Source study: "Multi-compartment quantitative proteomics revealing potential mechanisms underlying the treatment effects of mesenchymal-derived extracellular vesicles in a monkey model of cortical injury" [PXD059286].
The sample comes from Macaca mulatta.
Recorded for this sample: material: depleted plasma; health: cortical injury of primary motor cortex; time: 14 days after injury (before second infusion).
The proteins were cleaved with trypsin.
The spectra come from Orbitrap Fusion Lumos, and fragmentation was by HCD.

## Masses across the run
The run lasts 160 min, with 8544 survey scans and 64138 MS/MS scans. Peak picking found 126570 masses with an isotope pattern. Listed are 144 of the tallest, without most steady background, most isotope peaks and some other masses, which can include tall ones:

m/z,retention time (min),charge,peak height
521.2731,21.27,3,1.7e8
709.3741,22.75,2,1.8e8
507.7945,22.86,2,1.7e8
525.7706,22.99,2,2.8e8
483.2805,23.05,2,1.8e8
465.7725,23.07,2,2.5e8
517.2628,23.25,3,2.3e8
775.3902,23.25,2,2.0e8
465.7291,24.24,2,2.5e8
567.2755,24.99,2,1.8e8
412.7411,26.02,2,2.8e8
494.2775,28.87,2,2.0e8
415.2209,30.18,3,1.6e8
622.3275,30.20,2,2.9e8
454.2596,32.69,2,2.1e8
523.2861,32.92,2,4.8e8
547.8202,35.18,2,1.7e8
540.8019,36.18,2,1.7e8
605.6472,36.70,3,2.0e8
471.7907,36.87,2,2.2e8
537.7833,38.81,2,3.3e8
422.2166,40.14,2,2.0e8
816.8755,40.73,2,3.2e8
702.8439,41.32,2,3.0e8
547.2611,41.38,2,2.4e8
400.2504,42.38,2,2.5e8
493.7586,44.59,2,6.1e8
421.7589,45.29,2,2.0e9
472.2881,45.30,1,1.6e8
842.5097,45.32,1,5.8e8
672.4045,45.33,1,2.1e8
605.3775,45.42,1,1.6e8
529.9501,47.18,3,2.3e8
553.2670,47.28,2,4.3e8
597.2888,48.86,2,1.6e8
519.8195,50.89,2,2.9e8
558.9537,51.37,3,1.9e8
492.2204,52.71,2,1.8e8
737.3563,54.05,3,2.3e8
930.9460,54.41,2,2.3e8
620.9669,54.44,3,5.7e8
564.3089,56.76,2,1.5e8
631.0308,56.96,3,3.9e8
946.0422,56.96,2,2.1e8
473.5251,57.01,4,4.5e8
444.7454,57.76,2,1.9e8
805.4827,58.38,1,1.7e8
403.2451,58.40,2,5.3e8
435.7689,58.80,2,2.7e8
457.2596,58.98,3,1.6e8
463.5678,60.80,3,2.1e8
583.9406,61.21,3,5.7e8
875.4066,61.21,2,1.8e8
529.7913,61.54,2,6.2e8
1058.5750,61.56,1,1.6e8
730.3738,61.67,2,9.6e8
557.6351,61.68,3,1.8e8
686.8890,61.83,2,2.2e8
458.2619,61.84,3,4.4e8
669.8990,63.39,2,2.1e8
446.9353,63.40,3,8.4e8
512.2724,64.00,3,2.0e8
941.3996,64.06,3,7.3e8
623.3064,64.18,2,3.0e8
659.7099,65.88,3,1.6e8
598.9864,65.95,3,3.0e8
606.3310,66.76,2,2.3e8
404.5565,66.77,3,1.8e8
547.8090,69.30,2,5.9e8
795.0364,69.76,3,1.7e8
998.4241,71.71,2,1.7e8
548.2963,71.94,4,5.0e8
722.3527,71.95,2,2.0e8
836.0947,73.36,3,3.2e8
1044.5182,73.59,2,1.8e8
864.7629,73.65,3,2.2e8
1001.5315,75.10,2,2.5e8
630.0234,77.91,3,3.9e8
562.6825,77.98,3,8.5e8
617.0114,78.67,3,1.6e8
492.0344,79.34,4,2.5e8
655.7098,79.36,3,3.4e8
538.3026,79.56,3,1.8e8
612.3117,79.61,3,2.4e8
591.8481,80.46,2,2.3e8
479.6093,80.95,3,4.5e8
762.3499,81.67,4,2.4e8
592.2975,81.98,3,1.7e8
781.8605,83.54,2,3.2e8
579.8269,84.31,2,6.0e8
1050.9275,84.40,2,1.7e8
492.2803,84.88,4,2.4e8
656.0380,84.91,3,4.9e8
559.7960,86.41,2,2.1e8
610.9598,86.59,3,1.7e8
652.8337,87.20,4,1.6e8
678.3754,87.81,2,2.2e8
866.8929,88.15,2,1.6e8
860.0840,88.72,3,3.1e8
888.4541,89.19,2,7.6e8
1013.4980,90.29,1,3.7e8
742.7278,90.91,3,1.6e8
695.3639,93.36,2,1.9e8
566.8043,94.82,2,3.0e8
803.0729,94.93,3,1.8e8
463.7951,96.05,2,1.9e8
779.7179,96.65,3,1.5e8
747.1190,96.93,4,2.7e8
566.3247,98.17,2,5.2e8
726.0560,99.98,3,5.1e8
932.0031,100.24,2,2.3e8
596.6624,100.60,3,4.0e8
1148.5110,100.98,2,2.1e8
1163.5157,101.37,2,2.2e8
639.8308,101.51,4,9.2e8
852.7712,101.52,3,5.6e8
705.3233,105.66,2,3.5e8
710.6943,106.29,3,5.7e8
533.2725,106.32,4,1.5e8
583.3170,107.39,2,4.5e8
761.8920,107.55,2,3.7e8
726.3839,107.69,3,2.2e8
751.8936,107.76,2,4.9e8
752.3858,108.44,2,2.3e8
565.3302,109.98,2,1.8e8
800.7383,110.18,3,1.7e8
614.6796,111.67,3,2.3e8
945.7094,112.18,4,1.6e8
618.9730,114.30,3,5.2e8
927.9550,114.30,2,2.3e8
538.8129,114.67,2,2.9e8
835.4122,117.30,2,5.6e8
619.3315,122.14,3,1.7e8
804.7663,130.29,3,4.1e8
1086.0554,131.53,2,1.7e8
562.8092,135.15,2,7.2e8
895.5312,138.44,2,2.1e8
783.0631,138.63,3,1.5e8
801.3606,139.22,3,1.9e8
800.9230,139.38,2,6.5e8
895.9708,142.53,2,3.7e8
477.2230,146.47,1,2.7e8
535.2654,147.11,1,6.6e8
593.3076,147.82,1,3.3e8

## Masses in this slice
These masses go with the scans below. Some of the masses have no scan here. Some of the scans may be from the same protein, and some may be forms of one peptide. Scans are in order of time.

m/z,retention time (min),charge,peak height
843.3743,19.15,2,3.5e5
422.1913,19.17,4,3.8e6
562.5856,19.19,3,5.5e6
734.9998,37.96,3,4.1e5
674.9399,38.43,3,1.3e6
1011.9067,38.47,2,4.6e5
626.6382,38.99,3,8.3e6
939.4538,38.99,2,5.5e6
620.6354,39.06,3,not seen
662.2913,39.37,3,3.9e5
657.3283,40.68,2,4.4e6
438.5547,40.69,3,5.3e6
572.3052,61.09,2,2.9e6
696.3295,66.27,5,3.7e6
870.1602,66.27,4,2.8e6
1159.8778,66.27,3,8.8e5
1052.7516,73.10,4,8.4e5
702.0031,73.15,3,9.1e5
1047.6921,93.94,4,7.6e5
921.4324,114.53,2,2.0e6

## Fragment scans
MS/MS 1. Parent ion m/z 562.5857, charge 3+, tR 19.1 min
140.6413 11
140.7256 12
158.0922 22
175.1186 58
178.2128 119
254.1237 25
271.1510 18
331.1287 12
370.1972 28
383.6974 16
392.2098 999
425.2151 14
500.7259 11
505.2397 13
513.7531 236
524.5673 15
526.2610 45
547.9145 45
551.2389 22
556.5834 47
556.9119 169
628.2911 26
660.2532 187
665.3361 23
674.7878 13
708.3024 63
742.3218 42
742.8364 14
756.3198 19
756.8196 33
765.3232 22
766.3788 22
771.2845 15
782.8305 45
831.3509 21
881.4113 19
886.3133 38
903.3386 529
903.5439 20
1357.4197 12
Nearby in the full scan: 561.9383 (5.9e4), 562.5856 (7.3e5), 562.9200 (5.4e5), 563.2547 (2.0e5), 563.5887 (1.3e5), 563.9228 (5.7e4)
Proposed peptide: NRC(cam)NDQDTRTSYR, 99%
Protein: Fibronectin (FN1, G7N8U7)
Marked peaks:
175.12  y(1)
425.22  y(3)
526.26  y(4)
392.21  y(6)^2
513.75  y(8)^2
628.29  y(10)^2
708.30  y(11)^2
271.15  b(2)
660.25  b(5)
903.34  b(7)
674.79  b(11)^2
756.32  b(12)^2
158.09  y(1)-NH3
665.34  y(5)-NH3
766.38  y(6)-NH3
383.70  y(6)-NH3^2
881.41  y(7)-NH3
505.24  y(8)-NH3^2
254.12  b(2)-NH3
771.28  b(6)-NH3
886.31  b(7)-NH3
556.58  parent-H2O^3
556.91  parent-NH3^3
756.82  b(12)^2 13C

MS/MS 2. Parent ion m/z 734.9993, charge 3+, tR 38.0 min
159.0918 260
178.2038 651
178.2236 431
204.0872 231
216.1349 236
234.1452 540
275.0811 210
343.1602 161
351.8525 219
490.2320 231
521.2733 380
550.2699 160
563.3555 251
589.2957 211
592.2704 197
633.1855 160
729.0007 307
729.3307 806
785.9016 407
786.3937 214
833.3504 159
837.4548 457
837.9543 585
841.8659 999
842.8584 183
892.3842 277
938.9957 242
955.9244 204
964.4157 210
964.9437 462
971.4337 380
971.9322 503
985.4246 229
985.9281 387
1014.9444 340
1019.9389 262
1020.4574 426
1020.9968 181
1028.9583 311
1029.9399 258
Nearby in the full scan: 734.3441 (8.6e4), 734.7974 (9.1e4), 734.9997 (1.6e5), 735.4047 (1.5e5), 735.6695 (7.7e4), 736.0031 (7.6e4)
Proposed peptide: C(cam)NDQDTRTSYRIGDTWSK, 90%
Protein: Fibronectin (FN1, G7N8U7)
Marked peaks:
234.15  y(2)
521.27  y(4)
785.90  y(13)^2
964.94  y(16)^2
275.08  b(2)
633.19  b(5)
841.87  b(14)^2
892.38  b(15)^2
985.42  b(16)^2
1028.96  b(17)^2
216.13  y(2)-H2O
833.35  b(14)-NH3^2
1019.94  b(17)-H2O^2
729.00  parent-H2O^3
729.33  parent-NH3^3
159.09  imm W
985.93  b(16)^2 13C

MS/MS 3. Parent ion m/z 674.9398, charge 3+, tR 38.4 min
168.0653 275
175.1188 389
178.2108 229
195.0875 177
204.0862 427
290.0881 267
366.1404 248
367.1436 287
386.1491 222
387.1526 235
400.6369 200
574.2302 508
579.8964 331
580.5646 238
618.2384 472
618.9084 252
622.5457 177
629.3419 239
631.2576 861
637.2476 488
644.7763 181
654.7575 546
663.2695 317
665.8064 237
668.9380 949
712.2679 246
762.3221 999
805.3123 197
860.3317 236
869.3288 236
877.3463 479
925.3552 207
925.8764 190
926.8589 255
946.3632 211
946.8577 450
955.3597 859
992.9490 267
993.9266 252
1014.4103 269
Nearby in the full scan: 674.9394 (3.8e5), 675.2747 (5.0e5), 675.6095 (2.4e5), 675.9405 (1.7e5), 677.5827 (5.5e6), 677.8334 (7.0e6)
Proposed peptide: IGDQWDKQHDMGHMMR with a calcium ion in place of two protons (+37.947 Da); the site is not settled, 90%
Protein: Fibronectin (FN1, G7N8U7)
Marked peaks:
175.12  y(1)
762.32  y(6)
877.35  y(7)
1014.41  y(8)
712.27  y(11)^2
805.31  y(12)^2
869.33  y(13)^2
579.90  y(13)^3
926.86  y(14)^2
618.24  y(14)^3
955.36  y(15)^2
637.25  y(15)^3
631.26  b(10)^2
860.33  y(7)-NH3
946.36  y(15)-H2O^2
946.86  y(15)-NH3^2
668.94  parent-H2O^3
195.09  int(GH)

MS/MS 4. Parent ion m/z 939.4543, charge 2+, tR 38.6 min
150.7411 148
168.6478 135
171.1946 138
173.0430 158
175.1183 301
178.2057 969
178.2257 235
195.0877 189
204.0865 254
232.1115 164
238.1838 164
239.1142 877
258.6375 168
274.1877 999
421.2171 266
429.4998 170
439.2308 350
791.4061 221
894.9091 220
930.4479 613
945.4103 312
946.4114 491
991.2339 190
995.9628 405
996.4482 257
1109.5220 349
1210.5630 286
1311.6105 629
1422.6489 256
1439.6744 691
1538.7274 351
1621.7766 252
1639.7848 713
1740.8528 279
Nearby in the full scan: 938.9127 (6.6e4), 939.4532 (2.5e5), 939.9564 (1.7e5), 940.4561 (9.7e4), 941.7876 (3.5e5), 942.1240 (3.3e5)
Proposed peptide: HTTVQTTSSGSGPFTDVR, 99%
Protein: Fibronectin (FN1, G7N8U7)
Marked peaks:
175.12  y(1)
274.19  y(2)
791.41  y(7)
1109.52  y(11)
1210.56  y(12)
1311.61  y(13)
1439.67  y(14)
1538.73  y(15)
1639.78  y(16)
1740.85  y(17)
239.11  b(2)
439.23  b(4)
1422.65  y(14)-NH3
1621.78  y(16)-H2O
421.22  b(4)-H2O
930.45  parent-H2O^2

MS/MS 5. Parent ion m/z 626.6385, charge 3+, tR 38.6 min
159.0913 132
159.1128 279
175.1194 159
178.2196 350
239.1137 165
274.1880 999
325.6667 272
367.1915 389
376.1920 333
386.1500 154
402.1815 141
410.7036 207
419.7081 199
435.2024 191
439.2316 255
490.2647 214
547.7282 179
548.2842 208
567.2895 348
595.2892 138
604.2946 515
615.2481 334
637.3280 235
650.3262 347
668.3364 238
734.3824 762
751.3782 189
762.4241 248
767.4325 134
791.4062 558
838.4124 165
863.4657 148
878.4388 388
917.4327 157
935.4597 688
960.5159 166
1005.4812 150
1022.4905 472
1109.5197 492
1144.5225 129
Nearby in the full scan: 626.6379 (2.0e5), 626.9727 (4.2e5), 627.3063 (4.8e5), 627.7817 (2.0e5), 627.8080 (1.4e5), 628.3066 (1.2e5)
The same neutral mass as scan 4, at another charge and at about the same time. Shared peaks include that scan's b(2), b(4), y(1), y(2), y(7) and y(11).
Proposed peptide: HTTVQTTSSGSGPFTDVR, 99%
Protein: Fibronectin (FN1, G7N8U7)
Marked peaks:
175.12  y(1)
274.19  y(2)
490.26  y(4)
637.33  y(5)
734.38  y(6)
791.41  y(7)
878.44  y(8)
935.46  y(9)
1022.49  y(10)
1109.52  y(11)
239.11  b(2)
439.23  b(4)
567.29  b(5)
668.34  b(6)
1144.52  b(12)
650.33  b(6)-H2O
325.67  b(6)-H2O^2
751.38  b(7)-H2O
376.19  b(7)-H2O^2
838.41  b(8)-H2O
419.71  b(8)-H2O^2

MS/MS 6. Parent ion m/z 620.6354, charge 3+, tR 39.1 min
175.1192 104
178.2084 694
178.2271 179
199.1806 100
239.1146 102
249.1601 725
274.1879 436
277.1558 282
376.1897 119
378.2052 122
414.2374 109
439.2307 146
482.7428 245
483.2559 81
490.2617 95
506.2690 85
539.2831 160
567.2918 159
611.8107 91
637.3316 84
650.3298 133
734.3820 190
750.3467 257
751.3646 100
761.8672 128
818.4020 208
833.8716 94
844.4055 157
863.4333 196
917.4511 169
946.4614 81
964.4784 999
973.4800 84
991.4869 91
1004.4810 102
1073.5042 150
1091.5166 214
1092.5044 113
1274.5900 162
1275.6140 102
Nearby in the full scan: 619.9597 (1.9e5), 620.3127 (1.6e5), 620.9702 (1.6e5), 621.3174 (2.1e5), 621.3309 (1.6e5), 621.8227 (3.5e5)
Relative to scan 5, this peptide measures about 18.01 Da lighter. The peaks in common include that scan's b(2), b(4), b(5), y(1), y(2), y(4), y(5) and y(6). Moved by the same mass: scan 5's y(9) to 917.45, y(10) to 1004.48, y(11) to 1091.52.
Proposed peptide: HTTVQTTSSGS(-h2o)GPFTDVR, 80%; or something unlisted, 20%
Protein: Fibronectin (FN1, G7N8U7), if the peptide is right
Marked peaks:
175.12  y(1)
274.19  y(2)
490.26  y(4)
637.33  y(5)
734.38  y(6)
917.45  y(9)
1004.48  y(10)
1091.52  y(11)
239.11  b(2)
439.23  b(4)
567.29  b(5)
1073.50  y(11)-H2O
650.33  b(6)-H2O
376.19  b(7)-H2O^2

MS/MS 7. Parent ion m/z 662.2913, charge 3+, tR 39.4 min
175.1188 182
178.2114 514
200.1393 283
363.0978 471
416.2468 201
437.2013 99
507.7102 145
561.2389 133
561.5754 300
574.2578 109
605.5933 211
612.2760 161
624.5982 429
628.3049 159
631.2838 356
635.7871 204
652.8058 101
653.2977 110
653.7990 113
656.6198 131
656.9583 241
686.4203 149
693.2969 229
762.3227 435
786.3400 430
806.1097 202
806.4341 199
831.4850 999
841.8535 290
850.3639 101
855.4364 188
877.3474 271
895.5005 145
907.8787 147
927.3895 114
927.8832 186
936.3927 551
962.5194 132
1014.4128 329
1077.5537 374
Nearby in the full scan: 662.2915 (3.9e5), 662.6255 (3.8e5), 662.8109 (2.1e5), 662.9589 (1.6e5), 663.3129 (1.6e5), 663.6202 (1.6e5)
Relative to scan 3, the neutral mass is about 37.95 Da lighter. The peaks in common include scan 3's y(1), y(6), y(7) and y(8). Shifted by that mass, divided by the ion's charge: scan 3's b(10)^2 to 612.28, y(11)^2 to 693.30, y(12)^2 to 786.34, y(13)^2 to 850.36, y(14)^2 to 907.88.
Proposed peptide: IGDQWDKQHDMGHMMR, 99%
Protein: Fibronectin (FN1, G7N8U7)
Marked peaks:
175.12  y(1)
437.20  y(3)
574.26  y(4)
631.28  y(5)
762.32  y(6)
877.35  y(7)
1014.41  y(8)
507.71  y(8)^2
635.79  y(10)^2
693.30  y(11)^2
786.34  y(12)^2
850.36  y(13)^2
907.88  y(14)^2
605.59  y(14)^3
936.39  y(15)^2
624.60  y(15)^3
612.28  b(10)^2
841.85  y(13)-NH3^2
927.39  y(15)-H2O^2
927.88  y(15)-NH3^2
656.62  parent-NH3^3
656.96  parent-NH3^3 13C

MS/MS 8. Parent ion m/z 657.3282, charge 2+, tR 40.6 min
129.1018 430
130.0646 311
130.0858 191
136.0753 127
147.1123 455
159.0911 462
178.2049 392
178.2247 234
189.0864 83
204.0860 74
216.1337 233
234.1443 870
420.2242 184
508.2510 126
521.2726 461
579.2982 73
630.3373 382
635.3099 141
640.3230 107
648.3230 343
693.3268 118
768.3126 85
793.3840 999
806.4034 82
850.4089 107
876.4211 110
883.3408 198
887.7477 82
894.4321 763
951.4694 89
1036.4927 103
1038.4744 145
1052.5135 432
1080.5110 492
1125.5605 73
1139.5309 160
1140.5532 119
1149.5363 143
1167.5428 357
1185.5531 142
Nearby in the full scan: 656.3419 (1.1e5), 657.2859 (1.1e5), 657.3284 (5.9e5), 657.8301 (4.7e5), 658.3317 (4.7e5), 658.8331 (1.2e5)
Proposed peptide: TSYRIGDTWSK, 99%
Protein: Fibronectin (FN1, G7N8U7)
Marked peaks:
147.11  y(1)
234.14  y(2)
420.22  y(3)
521.27  y(4)
693.33  y(6)
806.40  y(7)
1125.56  y(9)
189.09  b(2)
508.25  b(4)
793.38  b(7)
894.43  b(8)
1080.51  b(9)
1167.54  b(10)
129.10  y(1)-H2O
130.09  y(1)-NH3
216.13  y(2)-H2O
876.42  b(8)-H2O
1149.54  b(10)-H2O
1052.51  a(9)
648.32  parent-H2O^2
136.08  imm Y
159.09  imm W

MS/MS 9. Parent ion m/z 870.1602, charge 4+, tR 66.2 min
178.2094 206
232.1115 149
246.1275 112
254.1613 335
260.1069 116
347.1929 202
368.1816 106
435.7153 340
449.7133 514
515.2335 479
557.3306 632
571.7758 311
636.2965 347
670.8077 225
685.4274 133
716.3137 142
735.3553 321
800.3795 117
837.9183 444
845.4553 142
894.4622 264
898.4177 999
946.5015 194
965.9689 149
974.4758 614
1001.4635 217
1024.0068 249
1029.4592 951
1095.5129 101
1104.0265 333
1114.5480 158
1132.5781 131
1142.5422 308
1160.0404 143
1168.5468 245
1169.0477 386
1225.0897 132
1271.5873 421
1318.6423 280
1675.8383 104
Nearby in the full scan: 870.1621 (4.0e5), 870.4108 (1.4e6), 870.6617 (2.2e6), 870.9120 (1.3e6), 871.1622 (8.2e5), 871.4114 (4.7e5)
Proposed peptide: RPHETGGYMLEC(cam)VC(cam)LGNGKGEWTC(cam)KPIAEK, 99%
Protein: Fibronectin (FN1, G7N8U7)
Marked peaks:
347.19  y(3)
557.33  y(5)
685.43  y(6)
845.46  y(7)
946.50  y(8)
1132.58  y(9)
1318.64  y(11)
837.92  y(15)^2
894.46  y(16)^2
974.48  y(17)^2
1024.01  y(18)^2
1104.03  y(19)^2
1168.55  y(20)^2
1225.09  y(21)^2
254.16  b(2)
735.36  b(7)
368.18  b(7)^2
898.42  b(8)
449.71  b(8)^2
1029.46  b(9)
515.23  b(9)^2
1142.54  b(10)
571.78  b(10)^2
1271.59  b(11)
636.30  b(11)^2
716.31  b(12)^2
965.97  y(17)-NH3^2
1095.51  y(19)-NH3^2
1160.04  y(20)-NH3^2
1001.46  a(9)
1114.55  a(10)
232.11  int(C(cam)V-CO)
260.11  int(C(cam)V)
1169.05  y(20)^2 13C

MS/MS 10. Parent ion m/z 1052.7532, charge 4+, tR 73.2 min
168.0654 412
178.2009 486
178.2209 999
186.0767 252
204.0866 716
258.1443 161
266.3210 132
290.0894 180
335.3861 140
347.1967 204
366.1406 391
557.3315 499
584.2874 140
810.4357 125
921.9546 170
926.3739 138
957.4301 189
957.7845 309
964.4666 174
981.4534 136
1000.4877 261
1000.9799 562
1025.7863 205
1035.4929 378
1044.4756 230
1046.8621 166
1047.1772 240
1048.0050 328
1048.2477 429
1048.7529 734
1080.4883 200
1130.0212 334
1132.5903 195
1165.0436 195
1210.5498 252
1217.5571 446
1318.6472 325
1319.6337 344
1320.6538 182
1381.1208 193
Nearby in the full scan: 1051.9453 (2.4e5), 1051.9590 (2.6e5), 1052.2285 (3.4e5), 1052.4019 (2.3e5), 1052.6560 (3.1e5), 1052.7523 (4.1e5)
Proposed peptide: IGDTWRRPHETGGYMLEC(cam)VC(cam)LGNGKGEWTC(cam)KPIAEK at M+2, 55%; or something unlisted, 45%
Protein: Fibronectin (FN1, G7N8U7), if the peptide is right
Marked peaks:
347.20  y(3)
557.33  y(5)
1132.59  y(9)
1318.65  y(11)
1000.49  b(17)^2
1080.49  b(18)^2
1130.02  b(19)^2
258.14  a(3)
1048.01  parent-NH3^4
1048.25  parent-NH3^4 13C

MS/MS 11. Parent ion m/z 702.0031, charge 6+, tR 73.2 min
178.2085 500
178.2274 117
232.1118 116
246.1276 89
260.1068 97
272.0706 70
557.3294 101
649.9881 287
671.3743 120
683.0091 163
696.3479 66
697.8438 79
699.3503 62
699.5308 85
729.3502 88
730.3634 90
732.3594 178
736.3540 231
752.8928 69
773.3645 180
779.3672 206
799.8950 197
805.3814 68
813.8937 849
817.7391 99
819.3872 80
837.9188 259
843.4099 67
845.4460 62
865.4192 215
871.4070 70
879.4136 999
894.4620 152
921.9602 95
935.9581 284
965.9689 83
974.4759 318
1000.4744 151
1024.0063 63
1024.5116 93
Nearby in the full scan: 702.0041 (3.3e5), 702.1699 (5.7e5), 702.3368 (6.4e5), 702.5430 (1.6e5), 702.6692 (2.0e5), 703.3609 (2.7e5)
Proposed peptide: IGDTWRRPHETGGYMLEC(cam)VC(cam)LGNGKGEWTC(cam)KPIAEK at M+1, 90%
Protein: Fibronectin (FN1, G7N8U7)
Marked peaks:
557.33  y(5)
837.92  y(15)^2
894.46  y(16)^2
974.48  y(17)^2
649.99  y(17)^3
1024.01  y(18)^2
683.01  y(18)^3
736.35  y(19)^3
779.37  y(20)^3
732.36  b(13)^2
813.89  b(14)^2
879.41  b(15)^2
935.96  b(16)^2
1000.47  b(17)^2
965.97  y(17)-NH3^2
805.38  b(14)-NH3^2
232.11  int(C(cam)V-CO)
260.11  int(C(cam)V)
1024.51  y(18)^2 13C

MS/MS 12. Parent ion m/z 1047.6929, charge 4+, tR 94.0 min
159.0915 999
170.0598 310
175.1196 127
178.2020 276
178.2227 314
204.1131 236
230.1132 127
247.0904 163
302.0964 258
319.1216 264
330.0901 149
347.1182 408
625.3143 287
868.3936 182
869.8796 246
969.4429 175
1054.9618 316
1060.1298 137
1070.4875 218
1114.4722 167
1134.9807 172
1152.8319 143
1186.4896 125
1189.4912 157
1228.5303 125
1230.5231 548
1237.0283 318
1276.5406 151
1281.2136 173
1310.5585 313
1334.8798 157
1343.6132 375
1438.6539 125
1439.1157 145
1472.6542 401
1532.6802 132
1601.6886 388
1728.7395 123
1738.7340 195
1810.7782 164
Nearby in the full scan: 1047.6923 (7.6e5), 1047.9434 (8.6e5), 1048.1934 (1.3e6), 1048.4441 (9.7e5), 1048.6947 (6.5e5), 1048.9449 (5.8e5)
Proposed peptide: WC(cam)GTTQNYDADQKFGFC(cam)PMAAHEEIC(cam)TTNEGVMYR, 99%
Protein: Fibronectin (FN1, G7N8U7)
Marked peaks:
175.12  y(1)
625.31  y(5)
868.39  y(7)
969.44  y(8)
1070.49  y(9)
1230.52  y(10)
1343.61  y(11)
1472.65  y(12)
1601.69  y(13)
1738.73  y(14)
869.88  y(14)^2
1054.96  y(18)^2
1134.98  y(19)^2
1237.03  y(21)^2
1310.56  y(22)^2
1438.65  y(24)^2
1228.53  y(31)^3
1281.21  y(33)^3
347.12  b(2)
319.12  a(2)
230.11  int(TQ)
302.10  int(DAD)
159.09  imm W

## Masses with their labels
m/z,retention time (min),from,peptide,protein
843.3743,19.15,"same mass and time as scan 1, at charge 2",NRC(cam)NDQDTRTSYR,FN1
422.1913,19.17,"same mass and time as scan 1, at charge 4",NRC(cam)NDQDTRTSYR,FN1
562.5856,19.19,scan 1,NRC(cam)NDQDTRTSYR,FN1
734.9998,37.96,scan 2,C(cam)NDQDTRTSYRIGDTWSK,FN1
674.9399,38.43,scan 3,IGDQWDKQHDMGHMMR with a calcium ion in place of two protons (+37.947 Da) (unlocalised),FN1
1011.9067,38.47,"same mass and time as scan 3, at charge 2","IGDQWDKQHDMGHMMR, carrying a calcium ion in place of two protons (+37.947 Da) at an undetermined site",FN1
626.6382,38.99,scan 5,HTTVQTTSSGSGPFTDVR,FN1
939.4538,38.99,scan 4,HTTVQTTSSGSGPFTDVR,FN1
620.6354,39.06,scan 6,HTTVQTTSSGS(-h2o)GPFTDVR (uncertain),"FN1, if the peptide is right"
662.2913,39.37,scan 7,IGDQWDKQHDMGHMMR,FN1
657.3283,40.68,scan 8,TSYRIGDTWSK,FN1
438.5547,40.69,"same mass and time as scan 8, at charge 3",TSYRIGDTWSK,FN1
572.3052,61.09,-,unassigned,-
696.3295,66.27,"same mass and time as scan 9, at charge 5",RPHETGGYMLEC(cam)VC(cam)LGNGKGEWTC(cam)KPIAEK,FN1
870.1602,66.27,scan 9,RPHETGGYMLEC(cam)VC(cam)LGNGKGEWTC(cam)KPIAEK,FN1
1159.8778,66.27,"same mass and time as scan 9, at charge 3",RPHETGGYMLEC(cam)VC(cam)LGNGKGEWTC(cam)KPIAEK,FN1
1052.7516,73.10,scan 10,IGDTWRRPHETGGYMLEC(cam)VC(cam)LGNGKGEWTC(cam)KPIAEK at M+2 (uncertain),"FN1, if the peptide is right"
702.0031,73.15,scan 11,IGDTWRRPHETGGYMLEC(cam)VC(cam)LGNGKGEWTC(cam)KPIAEK at M+1,FN1
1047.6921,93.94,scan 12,WC(cam)GTTQNYDADQKFGFC(cam)PMAAHEEIC(cam)TTNEGVMYR,FN1
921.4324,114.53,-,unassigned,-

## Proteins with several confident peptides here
- Scans 1, 2, 3, 4, 5, 7, 8, 9, 11 and 12: 8 peptides of Fibronectin (FN1, G7N8U7). These scans cover residues 150-185, 229-248, 273-290 and 445-495 of its 2477 residues. Scans 6 and 10 may belong here too.